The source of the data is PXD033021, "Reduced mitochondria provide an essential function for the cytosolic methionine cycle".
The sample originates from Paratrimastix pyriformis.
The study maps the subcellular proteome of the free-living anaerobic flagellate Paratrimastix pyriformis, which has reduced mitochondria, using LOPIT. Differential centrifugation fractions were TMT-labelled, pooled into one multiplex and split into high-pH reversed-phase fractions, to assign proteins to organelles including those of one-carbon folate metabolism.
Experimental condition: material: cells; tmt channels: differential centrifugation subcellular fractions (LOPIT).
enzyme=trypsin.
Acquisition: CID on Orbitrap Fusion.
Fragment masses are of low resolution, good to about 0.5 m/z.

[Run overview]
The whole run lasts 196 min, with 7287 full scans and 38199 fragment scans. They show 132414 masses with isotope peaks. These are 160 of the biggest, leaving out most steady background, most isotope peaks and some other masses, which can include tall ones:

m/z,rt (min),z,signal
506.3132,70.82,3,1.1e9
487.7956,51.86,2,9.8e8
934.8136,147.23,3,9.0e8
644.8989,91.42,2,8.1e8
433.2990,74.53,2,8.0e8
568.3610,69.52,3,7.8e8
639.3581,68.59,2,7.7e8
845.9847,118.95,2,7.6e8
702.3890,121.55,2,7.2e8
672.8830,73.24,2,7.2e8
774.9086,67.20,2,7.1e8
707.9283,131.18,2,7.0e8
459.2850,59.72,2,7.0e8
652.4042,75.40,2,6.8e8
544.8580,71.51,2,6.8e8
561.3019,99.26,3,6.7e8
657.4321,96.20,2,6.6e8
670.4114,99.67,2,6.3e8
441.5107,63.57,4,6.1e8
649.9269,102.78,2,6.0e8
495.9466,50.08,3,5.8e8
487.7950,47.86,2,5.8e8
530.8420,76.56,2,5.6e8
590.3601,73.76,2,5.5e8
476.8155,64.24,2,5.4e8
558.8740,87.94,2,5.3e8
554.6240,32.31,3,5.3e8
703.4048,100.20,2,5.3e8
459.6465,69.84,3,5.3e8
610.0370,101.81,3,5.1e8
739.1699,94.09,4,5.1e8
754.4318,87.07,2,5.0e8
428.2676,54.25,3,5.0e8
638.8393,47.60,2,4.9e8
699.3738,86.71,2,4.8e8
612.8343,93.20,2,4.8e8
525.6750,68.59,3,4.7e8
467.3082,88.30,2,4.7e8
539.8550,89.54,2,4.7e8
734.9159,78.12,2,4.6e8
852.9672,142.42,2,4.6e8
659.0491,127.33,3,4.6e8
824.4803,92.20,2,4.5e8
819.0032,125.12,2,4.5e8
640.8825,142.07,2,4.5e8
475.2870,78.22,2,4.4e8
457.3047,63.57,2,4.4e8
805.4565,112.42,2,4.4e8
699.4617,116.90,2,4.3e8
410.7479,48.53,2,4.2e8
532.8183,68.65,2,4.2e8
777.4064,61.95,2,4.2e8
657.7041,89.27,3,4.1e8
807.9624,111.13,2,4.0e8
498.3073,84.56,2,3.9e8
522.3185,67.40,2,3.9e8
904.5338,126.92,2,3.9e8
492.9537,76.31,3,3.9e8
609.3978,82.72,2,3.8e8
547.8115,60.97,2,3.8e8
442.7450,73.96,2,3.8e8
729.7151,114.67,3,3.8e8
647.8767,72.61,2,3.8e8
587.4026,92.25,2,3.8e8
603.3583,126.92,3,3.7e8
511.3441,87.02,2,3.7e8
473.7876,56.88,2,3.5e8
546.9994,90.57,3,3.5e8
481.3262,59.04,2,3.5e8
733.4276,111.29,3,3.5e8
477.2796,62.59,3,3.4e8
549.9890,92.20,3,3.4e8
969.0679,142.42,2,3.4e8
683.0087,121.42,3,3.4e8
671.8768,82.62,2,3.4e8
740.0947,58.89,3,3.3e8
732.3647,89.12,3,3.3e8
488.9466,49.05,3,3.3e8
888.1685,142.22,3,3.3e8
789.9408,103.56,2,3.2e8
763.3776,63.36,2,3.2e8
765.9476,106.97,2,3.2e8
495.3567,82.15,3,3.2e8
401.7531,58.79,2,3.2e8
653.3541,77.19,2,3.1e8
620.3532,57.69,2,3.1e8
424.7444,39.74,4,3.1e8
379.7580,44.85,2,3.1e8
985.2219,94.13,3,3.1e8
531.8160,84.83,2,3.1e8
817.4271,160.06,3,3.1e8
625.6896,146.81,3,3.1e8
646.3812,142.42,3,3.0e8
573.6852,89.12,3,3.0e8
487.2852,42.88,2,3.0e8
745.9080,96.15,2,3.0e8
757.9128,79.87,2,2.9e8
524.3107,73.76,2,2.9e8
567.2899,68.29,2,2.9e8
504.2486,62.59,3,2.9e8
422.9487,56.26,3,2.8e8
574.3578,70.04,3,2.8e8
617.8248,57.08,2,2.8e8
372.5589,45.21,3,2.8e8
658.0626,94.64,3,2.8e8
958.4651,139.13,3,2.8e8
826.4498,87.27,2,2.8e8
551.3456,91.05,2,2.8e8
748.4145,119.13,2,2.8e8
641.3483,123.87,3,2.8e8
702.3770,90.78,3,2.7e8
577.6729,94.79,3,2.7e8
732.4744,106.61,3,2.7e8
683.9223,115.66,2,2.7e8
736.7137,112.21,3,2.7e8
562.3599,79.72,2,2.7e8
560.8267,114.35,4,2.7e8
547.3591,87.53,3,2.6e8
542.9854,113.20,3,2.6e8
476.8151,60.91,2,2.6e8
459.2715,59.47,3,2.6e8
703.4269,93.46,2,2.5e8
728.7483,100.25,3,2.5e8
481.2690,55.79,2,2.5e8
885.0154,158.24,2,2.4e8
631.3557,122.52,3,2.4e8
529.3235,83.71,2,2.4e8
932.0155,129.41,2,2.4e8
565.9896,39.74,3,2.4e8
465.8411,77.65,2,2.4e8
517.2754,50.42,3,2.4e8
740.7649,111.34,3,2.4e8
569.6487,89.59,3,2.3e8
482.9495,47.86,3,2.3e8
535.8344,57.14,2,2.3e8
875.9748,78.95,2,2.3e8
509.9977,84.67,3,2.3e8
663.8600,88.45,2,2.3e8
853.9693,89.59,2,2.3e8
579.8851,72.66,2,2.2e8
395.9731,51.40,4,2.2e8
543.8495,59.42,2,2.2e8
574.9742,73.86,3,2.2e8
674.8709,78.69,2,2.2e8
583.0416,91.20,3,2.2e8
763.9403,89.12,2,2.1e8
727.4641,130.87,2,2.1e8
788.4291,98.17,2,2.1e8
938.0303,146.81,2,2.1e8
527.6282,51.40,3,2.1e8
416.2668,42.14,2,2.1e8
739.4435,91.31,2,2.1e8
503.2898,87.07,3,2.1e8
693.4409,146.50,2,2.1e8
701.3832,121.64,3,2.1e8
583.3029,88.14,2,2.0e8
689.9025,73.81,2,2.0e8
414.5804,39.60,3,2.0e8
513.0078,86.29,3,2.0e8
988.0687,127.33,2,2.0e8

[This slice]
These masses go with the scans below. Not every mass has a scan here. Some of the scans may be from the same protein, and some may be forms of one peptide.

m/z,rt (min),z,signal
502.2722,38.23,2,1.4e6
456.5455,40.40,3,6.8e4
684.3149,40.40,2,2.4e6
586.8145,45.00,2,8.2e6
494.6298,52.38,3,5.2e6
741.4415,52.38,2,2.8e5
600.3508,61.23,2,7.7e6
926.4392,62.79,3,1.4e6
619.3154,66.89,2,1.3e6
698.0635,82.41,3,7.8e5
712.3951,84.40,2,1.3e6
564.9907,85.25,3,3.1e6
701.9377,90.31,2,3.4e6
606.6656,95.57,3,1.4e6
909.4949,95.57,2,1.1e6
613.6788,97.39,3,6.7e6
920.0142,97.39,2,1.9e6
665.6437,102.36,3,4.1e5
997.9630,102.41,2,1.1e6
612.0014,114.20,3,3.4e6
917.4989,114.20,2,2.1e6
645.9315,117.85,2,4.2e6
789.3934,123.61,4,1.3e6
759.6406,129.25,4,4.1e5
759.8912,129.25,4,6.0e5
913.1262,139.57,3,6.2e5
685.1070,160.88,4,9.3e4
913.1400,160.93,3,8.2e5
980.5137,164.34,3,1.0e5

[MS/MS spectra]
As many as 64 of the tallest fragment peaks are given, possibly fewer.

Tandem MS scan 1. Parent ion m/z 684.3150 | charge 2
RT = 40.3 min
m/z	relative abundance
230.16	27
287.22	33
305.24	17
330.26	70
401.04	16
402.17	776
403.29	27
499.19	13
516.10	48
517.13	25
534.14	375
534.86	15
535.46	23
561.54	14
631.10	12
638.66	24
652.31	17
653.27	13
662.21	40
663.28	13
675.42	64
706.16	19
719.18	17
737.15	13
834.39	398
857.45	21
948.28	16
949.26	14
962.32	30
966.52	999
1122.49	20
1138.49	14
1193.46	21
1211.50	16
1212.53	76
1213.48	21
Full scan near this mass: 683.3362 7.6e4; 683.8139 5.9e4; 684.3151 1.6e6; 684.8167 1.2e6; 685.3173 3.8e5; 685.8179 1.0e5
Potential peptides:
* (+229.16)-GDPYGDQC(+57.02)AR - 0.99
Interpreted peaks: b1 (287.22); b2 (402.17); b2 iso1 (403.29); y4-H2O (516.10); y4 (534.14); b4 (662.21); b4 iso1 (663.28); prec-H2O++ (675.42); b6 (834.39); b7 (962.32); y8 (966.52); b8 (1122.49); b9 (1193.46)

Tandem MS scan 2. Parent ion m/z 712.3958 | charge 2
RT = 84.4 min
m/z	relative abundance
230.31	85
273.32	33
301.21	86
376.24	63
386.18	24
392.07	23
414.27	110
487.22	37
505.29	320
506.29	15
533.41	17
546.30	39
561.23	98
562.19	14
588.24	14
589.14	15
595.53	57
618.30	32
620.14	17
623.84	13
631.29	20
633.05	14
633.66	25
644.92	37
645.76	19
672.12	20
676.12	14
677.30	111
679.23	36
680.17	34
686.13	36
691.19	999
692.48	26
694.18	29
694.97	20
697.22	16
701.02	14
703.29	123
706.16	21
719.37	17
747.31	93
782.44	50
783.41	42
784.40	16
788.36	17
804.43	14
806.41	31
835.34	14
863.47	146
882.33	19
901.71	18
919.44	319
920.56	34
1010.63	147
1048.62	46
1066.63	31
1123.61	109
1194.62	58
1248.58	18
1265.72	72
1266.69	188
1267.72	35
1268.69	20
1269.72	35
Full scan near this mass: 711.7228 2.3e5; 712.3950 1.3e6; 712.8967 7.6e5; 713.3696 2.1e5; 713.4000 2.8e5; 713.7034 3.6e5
Potential peptides:
* (+229.16)-ALFGEGDEK(+229.16) - 0.99
Interpreted peaks: a1 (273.32); b1 (301.21); y1 (376.24); a2 (386.18); b2 (414.27); y2-H2O (487.22); y2 (505.29); y2 iso1 (506.29); b3 (561.23); b3 iso1 (562.19); b4 (618.30); y4 (677.30); prec-H2O++ (703.29); b5 (747.31); b6 (804.43); y5 (806.41); y6 (863.47); b7 (919.44); b7 iso1 (920.56); y7 (1010.63); b8 (1048.62); y8 (1123.61)

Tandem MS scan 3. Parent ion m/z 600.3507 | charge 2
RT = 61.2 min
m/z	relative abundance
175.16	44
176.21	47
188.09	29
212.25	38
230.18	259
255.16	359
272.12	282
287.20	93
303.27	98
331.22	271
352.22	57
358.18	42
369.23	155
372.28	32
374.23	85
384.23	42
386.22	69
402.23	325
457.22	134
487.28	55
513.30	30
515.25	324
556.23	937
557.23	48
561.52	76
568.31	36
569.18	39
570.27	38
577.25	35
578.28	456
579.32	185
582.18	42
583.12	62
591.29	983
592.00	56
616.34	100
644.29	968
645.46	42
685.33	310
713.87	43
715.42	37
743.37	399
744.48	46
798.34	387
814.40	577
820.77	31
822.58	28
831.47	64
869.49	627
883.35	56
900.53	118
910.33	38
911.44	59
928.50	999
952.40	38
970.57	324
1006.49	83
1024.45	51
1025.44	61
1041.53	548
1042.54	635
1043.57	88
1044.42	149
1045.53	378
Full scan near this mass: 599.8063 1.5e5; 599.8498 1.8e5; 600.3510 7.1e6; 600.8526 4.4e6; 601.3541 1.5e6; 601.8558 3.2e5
Potential peptides:
* (+229.16)-TALEVANPR - 0.99
Interpreted peaks: y1 (175.16); y2 (272.12); a1 (303.27); b1 (331.22); y3-NH3 (369.23); a2 (374.23); b2-H2O (384.23); y3 (386.22); b2 (402.23); y4 (457.22); a3 (487.28); b3 (515.25); y5 (556.23); y5 iso1 (557.23); prec-H2O++ (591.29); a4 (616.34); b4 (644.29); b4 iso1 (645.46); y6 (685.33); a5 (715.42); b5 (743.37); b5 iso1 (744.48); y7 (798.34); b6 (814.40); y8 (869.49); a7 (900.53); b7-NH3 (911.44); b7 (928.50); b8 (1025.44)

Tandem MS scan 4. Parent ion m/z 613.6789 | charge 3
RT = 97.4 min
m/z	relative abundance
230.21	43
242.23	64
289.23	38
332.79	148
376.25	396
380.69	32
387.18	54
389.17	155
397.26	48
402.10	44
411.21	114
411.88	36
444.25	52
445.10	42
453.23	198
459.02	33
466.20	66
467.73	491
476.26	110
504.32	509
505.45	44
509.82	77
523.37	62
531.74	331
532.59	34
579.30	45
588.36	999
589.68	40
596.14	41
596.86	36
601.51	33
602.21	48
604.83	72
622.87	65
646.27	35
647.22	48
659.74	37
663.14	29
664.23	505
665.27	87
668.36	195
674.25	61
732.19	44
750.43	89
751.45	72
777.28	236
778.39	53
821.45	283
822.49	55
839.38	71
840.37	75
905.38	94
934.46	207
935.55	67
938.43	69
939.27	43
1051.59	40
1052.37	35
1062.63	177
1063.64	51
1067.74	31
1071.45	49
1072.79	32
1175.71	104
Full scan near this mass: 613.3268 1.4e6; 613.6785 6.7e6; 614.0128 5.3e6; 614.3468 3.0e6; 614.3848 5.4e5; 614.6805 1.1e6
Potential peptides:
* (+229.16)-TTQNFLQLC(+57.02)QK(+229.16) - 0.99
Interpreted peaks: y3++ (332.79); y1 (376.25); y4++ (389.17); b5++ (411.21); y5++ (453.23); b6++ (467.73); y2 (504.32); y2 iso1 (505.45); y6++ (509.82); b7++ (531.74); b8++ (588.36); y3 (664.23); y3 iso1 (665.27); b9++ (668.36); b4 (674.25); y4 (777.28); y4 iso1 (778.39); b5 (821.45); b5 iso1 (822.49); y5 (905.38); b6 (934.46); b6 iso1 (935.55); b7 (1062.63); b7 iso1 (1063.64); b8 (1175.71)

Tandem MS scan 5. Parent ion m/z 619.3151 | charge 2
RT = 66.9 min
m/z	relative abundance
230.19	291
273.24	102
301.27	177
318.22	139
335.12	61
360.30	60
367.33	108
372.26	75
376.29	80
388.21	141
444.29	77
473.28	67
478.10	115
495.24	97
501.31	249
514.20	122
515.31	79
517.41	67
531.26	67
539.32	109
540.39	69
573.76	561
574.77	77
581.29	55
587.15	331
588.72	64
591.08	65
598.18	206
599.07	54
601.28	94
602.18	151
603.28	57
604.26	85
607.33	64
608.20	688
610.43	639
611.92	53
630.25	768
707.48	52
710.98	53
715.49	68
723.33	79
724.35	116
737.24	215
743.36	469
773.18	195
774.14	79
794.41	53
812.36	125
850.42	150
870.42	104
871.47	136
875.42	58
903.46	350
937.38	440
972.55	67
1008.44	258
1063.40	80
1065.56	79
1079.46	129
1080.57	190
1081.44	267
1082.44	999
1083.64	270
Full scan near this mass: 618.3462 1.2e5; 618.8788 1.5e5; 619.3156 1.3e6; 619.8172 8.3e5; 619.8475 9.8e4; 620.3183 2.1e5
Potential peptides:
* (+229.16)-ASLELC(+57.02)C(+57.02)R - 0.99
Interpreted peaks: a1 (273.24); b1 (301.27); y2 (335.12); b2 (388.21); a3 (473.28); y3-NH3 (478.10); y3 (495.24); b3 (501.31); y4 (608.20); prec-H2O++ (610.43); b4 (630.25); a5 (715.49); y5 (737.24); b5 (743.36); y6 (850.42); a6 (875.42); b6 (903.46); y7 (937.38); b7 (1063.40)

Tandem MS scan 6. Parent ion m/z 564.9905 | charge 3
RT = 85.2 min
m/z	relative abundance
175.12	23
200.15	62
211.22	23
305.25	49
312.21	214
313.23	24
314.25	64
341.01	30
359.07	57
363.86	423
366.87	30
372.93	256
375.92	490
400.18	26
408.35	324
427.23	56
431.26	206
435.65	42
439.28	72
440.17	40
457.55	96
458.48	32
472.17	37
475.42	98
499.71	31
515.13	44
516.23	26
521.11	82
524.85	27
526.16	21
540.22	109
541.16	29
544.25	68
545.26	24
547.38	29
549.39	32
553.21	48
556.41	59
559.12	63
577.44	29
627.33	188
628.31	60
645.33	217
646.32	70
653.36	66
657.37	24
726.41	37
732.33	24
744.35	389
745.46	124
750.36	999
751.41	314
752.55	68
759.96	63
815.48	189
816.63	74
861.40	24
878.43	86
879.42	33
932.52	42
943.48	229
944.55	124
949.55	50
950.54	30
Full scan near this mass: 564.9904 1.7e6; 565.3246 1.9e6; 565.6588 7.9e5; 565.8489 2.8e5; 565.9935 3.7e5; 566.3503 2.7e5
Potential peptides:
* (+229.16)-NISTVAQPLLDHR - 0.99
Interpreted peaks: y1 (175.12); y2 (312.21); b5++ (372.93); y6++ (375.92); b6++ (408.35); y3 (427.23); b2-H2O (439.28); y8++ (475.42); b8++ (521.11); y9++ (524.85); y4 (540.22); y4 iso1 (541.16); b3 (544.25); b3 iso1 (545.26); b9++ (577.44); b4-H2O (627.33); b4 (645.33); b4 iso1 (646.32); y5 (653.36); b5-H2O (726.41); y6-H2O (732.33); b5 (744.35); b5 iso1 (745.46); y6 (750.36); y6 iso1 (751.41); b12++ (759.96); b6 (815.48); b6 iso1 (816.63); y7 (878.43); y7 iso1 (879.42); b7 (943.48); b7 iso1 (944.55); y8 (949.55); y8 iso1 (950.54)

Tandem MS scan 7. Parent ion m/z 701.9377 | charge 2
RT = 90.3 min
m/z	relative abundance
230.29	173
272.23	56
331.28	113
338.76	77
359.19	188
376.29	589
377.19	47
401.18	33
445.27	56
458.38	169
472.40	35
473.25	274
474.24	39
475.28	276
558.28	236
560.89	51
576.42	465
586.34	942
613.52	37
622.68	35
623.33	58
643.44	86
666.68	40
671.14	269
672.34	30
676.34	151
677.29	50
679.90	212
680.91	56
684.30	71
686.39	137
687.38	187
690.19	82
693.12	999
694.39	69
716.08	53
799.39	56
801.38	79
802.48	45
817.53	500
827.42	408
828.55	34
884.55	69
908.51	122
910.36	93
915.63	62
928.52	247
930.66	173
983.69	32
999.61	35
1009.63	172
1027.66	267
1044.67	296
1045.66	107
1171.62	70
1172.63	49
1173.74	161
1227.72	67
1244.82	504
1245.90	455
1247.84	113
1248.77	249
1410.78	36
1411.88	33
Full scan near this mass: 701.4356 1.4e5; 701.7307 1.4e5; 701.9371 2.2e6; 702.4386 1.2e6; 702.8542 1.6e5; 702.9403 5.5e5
Potential peptides:
* (+229.16)-ENLLQTVK(+229.16) - 0.99
Interpreted peaks: a1 (331.28); b1 (359.19); y1 (376.29); y1 iso1 (377.19); a2 (445.27); y2-NH3 (458.38); b2 (473.25); b2 iso1 (474.24); y2 (475.28); a3 or y3-H2O (558.28); y3 (576.42); b3 (586.34); y4-H2O (686.39); y4-NH3 (687.38); prec-H2O++ (693.12); y5 (817.53); b5 (827.42); b5 iso1 (828.55); b6 (928.52); y6 (930.66); a7 (999.61); b7-H2O (1009.63); b7 or y7-NH3 (1027.66); y7 (1044.67); y7 iso1 (1045.66)

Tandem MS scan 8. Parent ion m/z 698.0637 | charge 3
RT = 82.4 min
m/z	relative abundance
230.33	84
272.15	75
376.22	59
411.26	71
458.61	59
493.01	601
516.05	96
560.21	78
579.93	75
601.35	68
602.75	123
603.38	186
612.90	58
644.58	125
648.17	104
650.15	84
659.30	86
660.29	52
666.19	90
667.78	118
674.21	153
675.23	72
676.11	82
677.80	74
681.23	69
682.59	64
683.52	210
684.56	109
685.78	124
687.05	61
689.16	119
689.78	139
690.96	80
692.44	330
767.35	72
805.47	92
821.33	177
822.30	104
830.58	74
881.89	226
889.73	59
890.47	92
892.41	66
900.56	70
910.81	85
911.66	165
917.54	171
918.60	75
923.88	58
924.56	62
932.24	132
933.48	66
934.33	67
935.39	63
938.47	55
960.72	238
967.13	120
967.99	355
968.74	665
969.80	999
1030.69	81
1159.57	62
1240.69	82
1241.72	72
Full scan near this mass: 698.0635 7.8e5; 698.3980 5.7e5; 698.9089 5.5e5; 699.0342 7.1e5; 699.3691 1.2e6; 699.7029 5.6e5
Against scan 4, this peptide measures about 253.15 Da heavier. The peaks in common include that scan's b4, b5 and b6. Shifted by that mass, divided by the ion's charge: scan 4's y3 to 917.54 (y5 here), y4 to 1030.69 (y6 here), y4++ to 516.05 (y6++ here).
Potential peptides:
* (+229.16)-TTQNFLQLC(+57.02)QK(+229.16)PR - 0.99
Interpreted peaks: y2 (272.15); y6++ (516.05); b3 (560.21); b9-H2O++ (659.30); b4 (674.21); b4 iso1 (675.23); b5 (821.33); b5 iso1 (822.30); y12++ (881.89); b11++ (910.81); y5 (917.54); y5 iso1 (918.60); b6 (934.33); y6 (1030.69)

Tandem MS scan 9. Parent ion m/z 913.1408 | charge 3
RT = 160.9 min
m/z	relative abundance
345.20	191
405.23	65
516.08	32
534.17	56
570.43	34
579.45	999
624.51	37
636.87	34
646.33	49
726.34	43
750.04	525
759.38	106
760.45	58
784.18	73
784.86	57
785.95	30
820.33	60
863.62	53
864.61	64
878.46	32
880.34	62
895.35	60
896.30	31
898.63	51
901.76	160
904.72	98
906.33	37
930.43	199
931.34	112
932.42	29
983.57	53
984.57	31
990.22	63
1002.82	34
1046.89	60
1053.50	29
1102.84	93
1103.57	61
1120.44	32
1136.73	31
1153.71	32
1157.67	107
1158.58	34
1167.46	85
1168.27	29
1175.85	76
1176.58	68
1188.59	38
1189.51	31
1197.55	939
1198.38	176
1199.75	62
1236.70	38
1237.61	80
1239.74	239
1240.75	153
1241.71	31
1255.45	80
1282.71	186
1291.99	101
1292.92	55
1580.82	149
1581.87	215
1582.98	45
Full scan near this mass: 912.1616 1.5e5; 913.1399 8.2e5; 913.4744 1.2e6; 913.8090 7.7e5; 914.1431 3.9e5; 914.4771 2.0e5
Potential peptides:
* (+229.16)-DPGFLFFADLIDARPVAEETER - 0.99
Interpreted peaks: b1 (345.20); y3 (405.23); y4 (534.17); y10++ (579.45); y11++ (636.87); b4 (646.33); y13++ (750.04); b5 (759.38); b5 iso1 (760.45); a6 (878.46); b14++ (904.72); y8 (930.43); y8 iso1 (931.34); y17++ (990.22); b7 (1053.50); b18++ (1102.84); y10 (1157.67); y10 iso1 (1158.58); b19++ (1167.46); y21++ (1197.55); b9 (1239.74); b9 iso1 (1240.75); b12 (1580.82)

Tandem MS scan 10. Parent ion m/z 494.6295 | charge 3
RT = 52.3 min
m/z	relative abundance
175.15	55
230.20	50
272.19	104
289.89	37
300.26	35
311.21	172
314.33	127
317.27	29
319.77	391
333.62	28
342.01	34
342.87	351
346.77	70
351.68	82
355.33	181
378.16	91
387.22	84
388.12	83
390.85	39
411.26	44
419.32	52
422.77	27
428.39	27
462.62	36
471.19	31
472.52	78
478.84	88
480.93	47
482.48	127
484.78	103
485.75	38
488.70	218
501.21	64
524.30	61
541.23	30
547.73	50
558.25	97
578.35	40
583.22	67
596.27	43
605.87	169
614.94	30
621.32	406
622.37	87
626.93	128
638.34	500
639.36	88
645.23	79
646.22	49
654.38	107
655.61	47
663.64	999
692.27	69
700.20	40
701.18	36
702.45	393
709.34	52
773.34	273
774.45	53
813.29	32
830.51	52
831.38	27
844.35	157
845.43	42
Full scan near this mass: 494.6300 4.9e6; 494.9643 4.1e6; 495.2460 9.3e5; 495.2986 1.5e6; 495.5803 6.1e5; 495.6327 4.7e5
Potential peptides:
* (+229.16)-SALGSGAAPIRPR - 0.99
Interpreted peaks: y1 (175.15); y2 (272.19); b1 (317.27); y5++ (319.77); b6-H2O++ (342.87); b6++ (351.68); y6++ (355.33); b7-H2O++ (378.16); b7++ (387.22); y7++ (390.85); y8++ (419.32); b8++ (422.77); b9++ (471.19); prec-H2O+++ (488.70); b3 (501.21); y4-NH3 (524.30); y4 (541.23); y11++ (547.73); b4 (558.25); y12++ (583.22); b11++ (605.87); y5-NH3 (621.32); y5-NH3 iso1 (622.37); y5 (638.34); y5 iso1 (639.36); b12++ (654.38); b6 (702.45); y6 (709.34); b7 (773.34); b7 iso1 (774.45); b8 (844.35); b8 iso1 (845.43)

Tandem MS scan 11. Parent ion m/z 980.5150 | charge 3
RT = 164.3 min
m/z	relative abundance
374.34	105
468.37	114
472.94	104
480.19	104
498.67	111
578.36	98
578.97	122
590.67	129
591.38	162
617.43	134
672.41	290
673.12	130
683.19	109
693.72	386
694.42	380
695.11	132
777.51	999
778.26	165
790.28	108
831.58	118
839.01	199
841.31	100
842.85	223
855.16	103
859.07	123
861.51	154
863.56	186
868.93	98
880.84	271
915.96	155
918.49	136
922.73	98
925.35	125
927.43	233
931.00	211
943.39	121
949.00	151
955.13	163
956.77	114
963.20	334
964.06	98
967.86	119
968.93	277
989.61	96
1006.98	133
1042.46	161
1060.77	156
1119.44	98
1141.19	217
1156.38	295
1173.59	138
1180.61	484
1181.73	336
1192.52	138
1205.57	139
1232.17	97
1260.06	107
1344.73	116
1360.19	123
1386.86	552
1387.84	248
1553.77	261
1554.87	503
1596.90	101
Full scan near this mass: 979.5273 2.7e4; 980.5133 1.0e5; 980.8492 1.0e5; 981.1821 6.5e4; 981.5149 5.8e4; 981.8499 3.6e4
Potential peptides:
* (+229.16)-IMLADGETINVPLYPM(+15.99)PPYVSAFR - 0.90
Interpreted peaks: y4 (480.19); y11++ (672.41); y13++ (777.51); b14++ (880.84); y8-H2O (918.49); b8 (1060.77); b9 (1173.59); y10 (1180.61); y10 iso1 (1181.73); b11 (1386.86); b11 iso1 (1387.84); y13 (1553.77); b13 (1596.90)

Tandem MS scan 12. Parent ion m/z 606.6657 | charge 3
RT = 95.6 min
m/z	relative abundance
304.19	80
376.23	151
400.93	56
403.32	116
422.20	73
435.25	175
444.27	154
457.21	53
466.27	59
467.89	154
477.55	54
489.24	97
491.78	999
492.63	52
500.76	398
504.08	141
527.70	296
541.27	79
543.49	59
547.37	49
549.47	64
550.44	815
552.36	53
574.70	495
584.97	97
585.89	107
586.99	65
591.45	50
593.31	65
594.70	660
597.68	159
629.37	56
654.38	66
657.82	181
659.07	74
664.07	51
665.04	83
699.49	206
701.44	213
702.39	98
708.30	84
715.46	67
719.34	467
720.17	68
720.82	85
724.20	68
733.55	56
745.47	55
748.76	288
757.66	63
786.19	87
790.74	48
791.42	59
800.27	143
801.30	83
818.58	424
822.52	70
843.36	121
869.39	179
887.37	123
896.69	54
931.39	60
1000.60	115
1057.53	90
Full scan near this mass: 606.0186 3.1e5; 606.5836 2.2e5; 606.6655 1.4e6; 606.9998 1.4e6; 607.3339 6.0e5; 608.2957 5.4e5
Potential peptides:
* (+229.16)-ALGDEATLVNTTVER - 0.99
Interpreted peaks: y2 (304.19); y3 (403.32); b7-H2O++ (435.25); b7++ (444.27); y8++ (466.27); b8-H2O++ (491.78); b8++ (500.76); y4 (504.08); b9++ (550.44); y10++ (552.36); b11++ (657.82); b12-H2O++ (699.49); b12++ (708.30); b5 (715.46); y6 (719.34); y6 iso1 (720.17); y7 (818.58); b14++ (822.52); b7-H2O (869.39); b7 (887.37); y8 (931.39); b8 (1000.60)

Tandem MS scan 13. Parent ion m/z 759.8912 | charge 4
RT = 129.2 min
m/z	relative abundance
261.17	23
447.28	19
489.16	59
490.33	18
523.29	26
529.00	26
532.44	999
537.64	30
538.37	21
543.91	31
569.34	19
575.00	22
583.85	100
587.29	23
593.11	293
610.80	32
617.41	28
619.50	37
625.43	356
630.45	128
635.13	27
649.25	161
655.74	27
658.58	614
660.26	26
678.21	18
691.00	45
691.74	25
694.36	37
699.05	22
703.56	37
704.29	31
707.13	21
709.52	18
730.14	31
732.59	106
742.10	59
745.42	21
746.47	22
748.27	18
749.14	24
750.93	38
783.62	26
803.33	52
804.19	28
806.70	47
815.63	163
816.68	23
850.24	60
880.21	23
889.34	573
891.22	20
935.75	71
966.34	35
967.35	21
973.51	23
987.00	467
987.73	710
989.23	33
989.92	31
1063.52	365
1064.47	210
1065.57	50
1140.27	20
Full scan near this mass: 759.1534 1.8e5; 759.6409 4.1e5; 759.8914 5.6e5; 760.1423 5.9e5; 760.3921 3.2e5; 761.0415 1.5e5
Potential peptides:
* (+229.16)-GVYLHFLHNATFFPVPYADQGAEGR picked at isotope +1 - 0.99
Interpreted peaks: y5 (489.16); y5 iso1 (490.33); y10++ (532.44); b13+++ (593.11); y6 (617.41); b14+++ (625.43); y12++ (630.45); b15+++ (658.58); y7 (732.59); y8 (803.33); y8 iso1 (804.19); b12++ (815.63); b13++ (889.34); y9 (966.34); y9 iso1 (967.35); b15++ (987.00); y18++ (989.23); y10 (1063.52); y10 iso1 (1064.47)

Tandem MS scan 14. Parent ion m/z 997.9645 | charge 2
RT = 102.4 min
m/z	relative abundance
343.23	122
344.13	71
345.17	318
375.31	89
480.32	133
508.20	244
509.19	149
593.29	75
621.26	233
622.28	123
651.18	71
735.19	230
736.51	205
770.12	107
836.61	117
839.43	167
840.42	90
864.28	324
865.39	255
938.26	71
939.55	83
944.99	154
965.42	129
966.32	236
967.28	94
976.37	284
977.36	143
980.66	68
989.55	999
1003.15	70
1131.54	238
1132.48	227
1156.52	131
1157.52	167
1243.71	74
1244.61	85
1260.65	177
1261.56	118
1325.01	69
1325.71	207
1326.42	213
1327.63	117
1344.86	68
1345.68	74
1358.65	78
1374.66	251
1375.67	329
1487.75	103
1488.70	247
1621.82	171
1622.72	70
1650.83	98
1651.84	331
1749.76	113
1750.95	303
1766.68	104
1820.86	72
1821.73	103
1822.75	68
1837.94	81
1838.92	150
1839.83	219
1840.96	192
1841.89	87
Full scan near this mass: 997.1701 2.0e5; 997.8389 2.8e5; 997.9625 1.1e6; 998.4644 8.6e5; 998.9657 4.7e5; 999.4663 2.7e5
Potential peptides:
* (+229.16)-DYLNEEYSTFEEAR - 0.99
Interpreted peaks: b1 (345.17); y3 (375.31); a2 (480.32); b2 (508.20); a3 (593.29); b3 (621.26); b3 iso1 (622.28); y5 (651.18); b4 or y6-NH3 (735.19); y7 (839.43); y7 iso1 (840.42); b5 (864.28); a6 (965.42); b6-NH3 (976.37); b6-NH3 iso1 (977.36); y9 (1131.54); b7 (1156.52); b8 (1243.71); y10 (1260.65); y10 iso1 (1261.56); b9 (1344.86); y11 (1374.66); y12 (1487.75); y13 (1650.83); b12 (1749.76); b13 (1820.86)

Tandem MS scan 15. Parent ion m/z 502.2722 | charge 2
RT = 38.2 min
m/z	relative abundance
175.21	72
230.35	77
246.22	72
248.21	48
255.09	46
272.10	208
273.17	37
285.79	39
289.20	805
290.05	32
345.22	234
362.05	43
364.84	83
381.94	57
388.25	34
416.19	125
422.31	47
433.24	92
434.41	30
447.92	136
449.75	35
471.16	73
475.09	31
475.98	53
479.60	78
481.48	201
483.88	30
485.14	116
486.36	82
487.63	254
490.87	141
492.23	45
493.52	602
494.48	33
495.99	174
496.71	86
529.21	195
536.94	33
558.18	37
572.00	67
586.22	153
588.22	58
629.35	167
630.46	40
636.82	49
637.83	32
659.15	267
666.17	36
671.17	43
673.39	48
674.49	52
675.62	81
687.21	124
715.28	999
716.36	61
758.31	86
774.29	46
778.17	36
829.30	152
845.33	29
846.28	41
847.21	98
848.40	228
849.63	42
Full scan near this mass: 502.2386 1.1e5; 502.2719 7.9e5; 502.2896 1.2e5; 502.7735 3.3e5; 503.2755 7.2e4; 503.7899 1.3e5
Potential peptides:
* (+229.16)-DALGENR - 0.80
Interpreted peaks: y2-NH3 (272.10); y2 (289.20); b1 (345.22); b2 (416.19); y4 (475.09); prec-H2O++ (493.52); b3 (529.21); b4 (586.22); y5 (588.22); y6 (659.15); b5 (715.28); b5 iso1 (716.36); b6 (829.30)

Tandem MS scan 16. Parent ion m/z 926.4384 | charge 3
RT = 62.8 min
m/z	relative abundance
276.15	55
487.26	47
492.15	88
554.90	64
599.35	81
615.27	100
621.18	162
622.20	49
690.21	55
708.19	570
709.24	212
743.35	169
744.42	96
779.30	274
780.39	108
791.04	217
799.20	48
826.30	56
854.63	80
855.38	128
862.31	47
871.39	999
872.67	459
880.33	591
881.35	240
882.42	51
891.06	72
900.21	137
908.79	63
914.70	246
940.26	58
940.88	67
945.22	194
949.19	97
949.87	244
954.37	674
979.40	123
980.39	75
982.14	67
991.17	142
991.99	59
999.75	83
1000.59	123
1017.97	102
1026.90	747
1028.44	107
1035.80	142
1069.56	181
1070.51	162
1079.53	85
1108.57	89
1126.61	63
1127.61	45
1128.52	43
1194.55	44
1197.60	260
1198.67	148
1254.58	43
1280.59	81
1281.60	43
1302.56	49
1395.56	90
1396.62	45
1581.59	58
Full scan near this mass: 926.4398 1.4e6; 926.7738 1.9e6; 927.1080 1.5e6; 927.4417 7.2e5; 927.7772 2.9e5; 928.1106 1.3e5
Potential peptides:
* (+229.16)-VGTQQQPTGAGQDGDEVTASETDTR - 0.99
Interpreted peaks: y2 (276.15); b3 (487.26); y4 (492.15); b10++ (599.35); b4 (615.27); y5 (621.18); y5 iso1 (622.20); y6-H2O (690.21); y6 (708.19); y6 iso1 (709.24); b5 (743.35); b5 iso1 (744.42); y7 (779.30); y7 iso1 (780.39); y15++ (791.04); y17++ (854.63); y8-H2O (862.31); b6 (871.39); y8 (880.33); y8 iso1 (881.35); b16-H2O++ (891.06); b16++ (900.21); b17++ (949.87); y19++ (954.37); y9 (979.40); y9 iso1 (980.39); b18-H2O++ (991.17); b18++ (999.75); y20++ (1017.97); b19-H2O++ (1026.90); b19++ (1035.80); b8 (1069.56); b9-H2O or y10 (1108.57); b9 (1126.61); b9 iso1 (1127.61); b10 (1197.60); b10 iso1 (1198.67); b11 (1254.58); y12 (1280.59); y12 iso1 (1281.60); b24++ (1302.56); y13 (1395.56); y13 iso1 (1396.62)

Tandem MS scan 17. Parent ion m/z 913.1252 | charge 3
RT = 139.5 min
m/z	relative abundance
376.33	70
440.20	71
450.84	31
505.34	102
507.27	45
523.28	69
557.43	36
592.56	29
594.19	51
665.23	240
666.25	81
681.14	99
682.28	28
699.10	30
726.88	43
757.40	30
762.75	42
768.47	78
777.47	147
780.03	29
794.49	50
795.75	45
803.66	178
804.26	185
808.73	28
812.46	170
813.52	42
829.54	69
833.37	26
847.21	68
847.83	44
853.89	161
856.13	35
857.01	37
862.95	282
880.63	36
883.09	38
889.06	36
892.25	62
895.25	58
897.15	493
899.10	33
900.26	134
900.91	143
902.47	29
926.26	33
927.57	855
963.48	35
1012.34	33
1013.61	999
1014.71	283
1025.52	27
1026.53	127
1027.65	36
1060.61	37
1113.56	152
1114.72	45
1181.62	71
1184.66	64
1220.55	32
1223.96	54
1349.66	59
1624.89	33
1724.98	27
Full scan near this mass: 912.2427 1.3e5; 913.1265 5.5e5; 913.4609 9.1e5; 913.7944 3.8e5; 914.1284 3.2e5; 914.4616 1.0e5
Potential peptides:
* (+229.16)-C(+57.02)LYYALPLNDTASVDFC(+57.02)EK(+229.16) - 0.99
Interpreted peaks: y1 (376.33); y2 (505.34); y7++ (557.43); y3 (665.23); b10++ (726.88); b11-H2O++ (768.47); b11++ (777.47); y4-H2O (794.49); b12-H2O++ (804.26); y4 (812.46); y4 iso1 (813.52); b4 (829.54); y13-H2O++ (853.89); y13++ (862.95); b14-H2O++ (897.15); b5 (900.26); y5 (927.57); b15++ (963.48); b6 (1013.61); b6 iso1 (1014.71); y6 (1026.53); y6 iso1 (1027.65); y7 (1113.56); y7 iso1 (1114.72); b18++ (1181.62); y8 (1184.66); b12 (1624.89); y13 (1724.98)

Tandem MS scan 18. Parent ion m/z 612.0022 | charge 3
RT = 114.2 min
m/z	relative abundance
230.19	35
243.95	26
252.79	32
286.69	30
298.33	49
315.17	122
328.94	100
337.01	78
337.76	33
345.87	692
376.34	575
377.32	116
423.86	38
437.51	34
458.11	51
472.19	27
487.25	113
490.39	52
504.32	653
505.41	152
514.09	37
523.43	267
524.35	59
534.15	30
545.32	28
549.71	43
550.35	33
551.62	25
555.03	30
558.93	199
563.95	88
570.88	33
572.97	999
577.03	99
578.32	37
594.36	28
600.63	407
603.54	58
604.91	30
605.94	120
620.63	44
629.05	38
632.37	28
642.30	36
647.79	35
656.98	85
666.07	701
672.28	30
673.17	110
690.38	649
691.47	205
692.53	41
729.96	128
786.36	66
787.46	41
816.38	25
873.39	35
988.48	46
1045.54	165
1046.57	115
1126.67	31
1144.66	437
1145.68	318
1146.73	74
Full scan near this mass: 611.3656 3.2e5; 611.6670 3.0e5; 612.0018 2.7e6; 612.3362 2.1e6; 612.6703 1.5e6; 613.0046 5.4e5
Potential peptides:
* (+229.16)-IEQWSDGVWQK(+229.16) - 0.99
Interpreted peaks: y2++ (252.79); y3++ (345.87); y1 (376.34); y1 iso1 (377.32); y5++ (423.86); y2-NH3 (487.25); y2 (504.32); y2 iso1 (505.41); b7++ (523.43); b8-H2O++ (563.95); b8++ (572.97); prec-H2O+++ (605.94); b9-H2O++ (656.98); b9++ (666.07); y3 (690.38); y3 iso1 (691.47); b10++ (729.96); b6 (988.48); b7 (1045.54); b7 iso1 (1046.57); b8 (1144.66); b8 iso1 (1145.68)

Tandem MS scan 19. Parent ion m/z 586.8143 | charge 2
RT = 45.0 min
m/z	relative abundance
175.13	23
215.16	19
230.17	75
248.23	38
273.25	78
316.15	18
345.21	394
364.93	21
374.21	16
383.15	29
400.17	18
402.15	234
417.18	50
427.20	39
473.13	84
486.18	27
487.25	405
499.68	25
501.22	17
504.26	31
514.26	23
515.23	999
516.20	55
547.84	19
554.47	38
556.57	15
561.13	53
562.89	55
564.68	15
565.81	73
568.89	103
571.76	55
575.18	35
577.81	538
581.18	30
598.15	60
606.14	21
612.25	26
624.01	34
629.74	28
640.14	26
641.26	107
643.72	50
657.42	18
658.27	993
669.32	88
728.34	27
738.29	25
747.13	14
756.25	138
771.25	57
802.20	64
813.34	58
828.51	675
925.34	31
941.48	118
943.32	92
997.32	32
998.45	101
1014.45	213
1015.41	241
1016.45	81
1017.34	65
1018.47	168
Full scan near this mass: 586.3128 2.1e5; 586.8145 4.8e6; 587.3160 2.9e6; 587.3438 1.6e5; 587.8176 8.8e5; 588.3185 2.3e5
Potential peptides:
* (+229.16)-DGLPGSGQGR - 0.99
Interpreted peaks: y1 (175.13); b1 (345.21); a2 (374.21); y4-NH3 (400.17); b2 (402.15); y4 (417.18); y5-H2O (486.18); a3 (487.25); y5 (504.26); b3 (515.23); b3 iso1 (516.20); y6 (561.13); prec-H2O++ (577.81); b4 (612.25); y7-NH3 (641.26); y7 (658.27); b5 (669.32); a6 (728.34); b6-H2O (738.29); b6 (756.25); b7 (813.34); y9 (828.51); b8 (941.48); b9 (998.45)

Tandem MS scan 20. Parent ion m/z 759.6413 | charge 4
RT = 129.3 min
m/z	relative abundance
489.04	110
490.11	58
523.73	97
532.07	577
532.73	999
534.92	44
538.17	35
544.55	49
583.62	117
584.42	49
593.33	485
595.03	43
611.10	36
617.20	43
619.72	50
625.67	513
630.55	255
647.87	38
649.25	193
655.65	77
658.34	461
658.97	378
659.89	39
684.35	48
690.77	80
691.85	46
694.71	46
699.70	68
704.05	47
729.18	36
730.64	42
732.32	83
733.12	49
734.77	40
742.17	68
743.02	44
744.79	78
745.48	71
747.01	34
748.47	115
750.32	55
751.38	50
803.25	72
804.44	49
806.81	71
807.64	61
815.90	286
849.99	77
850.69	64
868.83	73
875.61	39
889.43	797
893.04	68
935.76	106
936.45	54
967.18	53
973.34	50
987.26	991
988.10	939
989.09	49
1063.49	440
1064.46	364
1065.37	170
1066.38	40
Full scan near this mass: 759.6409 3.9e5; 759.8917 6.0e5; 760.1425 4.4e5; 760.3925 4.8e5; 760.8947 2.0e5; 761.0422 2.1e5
Potential peptides:
* (+229.16)-GVYLHFLHNATFFPVPYADQGAEGR - 0.98
Interpreted peaks: y5 (489.04); b13+++ (593.33); y6 (617.20); b14+++ (625.67); y12++ (630.55); b16+++ (690.77); y7 (732.32); y8 (803.25); b12++ (815.90); b13++ (889.43); b23+++ (935.76); b15++ (987.26); y10 (1063.49); y10 iso1 (1064.46)

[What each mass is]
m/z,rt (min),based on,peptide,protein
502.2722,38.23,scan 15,(+229.16)-DALGENR (uncertain),"Glycosyl group 1 family protein (A0ABQ8UA14), if the peptide is right"
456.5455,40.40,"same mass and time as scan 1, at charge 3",(+229.16)-GDPYGDQC(+57.02)AR,Glycosyl group 1 family protein (A0ABQ8UA14)
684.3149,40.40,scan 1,(+229.16)-GDPYGDQC(+57.02)AR,Glycosyl group 1 family protein (A0ABQ8UA14)
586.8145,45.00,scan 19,(+229.16)-DGLPGSGQGR,Short chain dehydrogenase (A0ABQ8UIF2)
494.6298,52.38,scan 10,(+229.16)-SALGSGAAPIRPR,Glycosyl group 1 family protein (A0ABQ8UA14)
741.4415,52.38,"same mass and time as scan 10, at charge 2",(+229.16)-SALGSGAAPIRPR,Glycosyl group 1 family protein (A0ABQ8UA14)
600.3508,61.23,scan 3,(+229.16)-TALEVANPR,Short chain dehydrogenase (A0ABQ8UIF2)
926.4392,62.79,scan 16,(+229.16)-VGTQQQPTGAGQDGDEVTASETDTR,Glycosyl group 1 family protein (A0ABQ8UA14)
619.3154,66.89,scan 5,(+229.16)-ASLELC(+57.02)C(+57.02)R,Glycosyl group 1 family protein (A0ABQ8UA14)
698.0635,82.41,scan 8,(+229.16)-TTQNFLQLC(+57.02)QK(+229.16)PR,peptidylprolyl isomerase (A0ABQ8UJG5)
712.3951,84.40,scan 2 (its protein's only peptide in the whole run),(+229.16)-ALFGEGDEK(+229.16),Uncharacterized protein (A0ABQ8UTN6) (rests on one peptide)
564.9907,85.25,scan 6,(+229.16)-NISTVAQPLLDHR,Glycosyl group 1 family protein (A0ABQ8UA14)
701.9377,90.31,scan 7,(+229.16)-ENLLQTVK(+229.16),Short chain dehydrogenase (A0ABQ8UIF2)
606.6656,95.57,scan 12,(+229.16)-ALGDEATLVNTTVER,Uncharacterized protein (A0ABQ8UUH3)
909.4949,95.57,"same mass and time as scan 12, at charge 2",(+229.16)-ALGDEATLVNTTVER,Uncharacterized protein (A0ABQ8UUH3)
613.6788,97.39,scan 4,(+229.16)-TTQNFLQLC(+57.02)QK(+229.16),peptidylprolyl isomerase (A0ABQ8UJG5)
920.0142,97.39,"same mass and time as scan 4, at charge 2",(+229.16)-TTQNFLQLC(+57.02)QK(+229.16),peptidylprolyl isomerase (A0ABQ8UJG5)
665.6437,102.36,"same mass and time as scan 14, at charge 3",(+229.16)-DYLNEEYSTFEEAR,Uncharacterized protein (A0ABQ8UUH3)
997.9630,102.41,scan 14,(+229.16)-DYLNEEYSTFEEAR,Uncharacterized protein (A0ABQ8UUH3)
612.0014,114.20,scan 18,(+229.16)-IEQWSDGVWQK(+229.16),Glycosyl group 1 family protein (A0ABQ8UA14)
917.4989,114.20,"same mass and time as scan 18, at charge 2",(+229.16)-IEQWSDGVWQK(+229.16),Glycosyl group 1 family protein (A0ABQ8UA14)
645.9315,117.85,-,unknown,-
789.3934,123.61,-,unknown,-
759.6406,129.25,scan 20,(+229.16)-GVYLHFLHNATFFPVPYADQGAEGR,Glycosyl group 1 family protein (A0ABQ8UA14)
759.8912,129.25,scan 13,(+229.16)-GVYLHFLHNATFFPVPYADQGAEGR picked at isotope +1,Glycosyl group 1 family protein (A0ABQ8UA14)
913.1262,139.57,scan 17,(+229.16)-C(+57.02)LYYALPLNDTASVDFC(+57.02)EK(+229.16),Glycosyl group 1 family protein (A0ABQ8UA14)
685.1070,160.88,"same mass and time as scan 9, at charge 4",(+229.16)-DPGFLFFADLIDARPVAEETER,Glycosyl group 1 family protein (A0ABQ8UA14)
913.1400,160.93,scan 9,(+229.16)-DPGFLFFADLIDARPVAEETER,Glycosyl group 1 family protein (A0ABQ8UA14)
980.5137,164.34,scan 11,(+229.16)-IMLADGETINVPLYPM(+15.99)PPYVSAFR,Glycosyl group 1 family protein (A0ABQ8UA14)

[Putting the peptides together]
- Scans 1, 5, 6, 9, 10, 11, 13, 16, 17, 18 and 20: 10 peptides of Glycosyl group 1 family protein (PAPYR_8754, A0ABQ8UA14). These scans cover residues 19-29, 62-74, 184-202, 800-823, 1159-1180, 1275-1287, 1566-1590, 2180-2204, 2214-2221 and 2426-2435 of its 2661 residues. Scan 15 may belong here too.
- Scans 3, 7 and 19: 3 peptides of Short chain dehydrogenase (PAPYR_5046, A0ABQ8UIF2). These scans cover residues 69-86 and 225-233 of its 302 residues.
- Scans 4 and 8: 2 peptides of peptidylprolyl isomerase (PAPYR_6944, A0ABQ8UJG5). These scans cover residues 39-51 of its 489 residues.
- Scans 12 and 14: 2 peptides of Uncharacterized protein (PAPYR_799, A0ABQ8UUH3). These scans cover residues 164-178 and 504-517 of its 740 residues.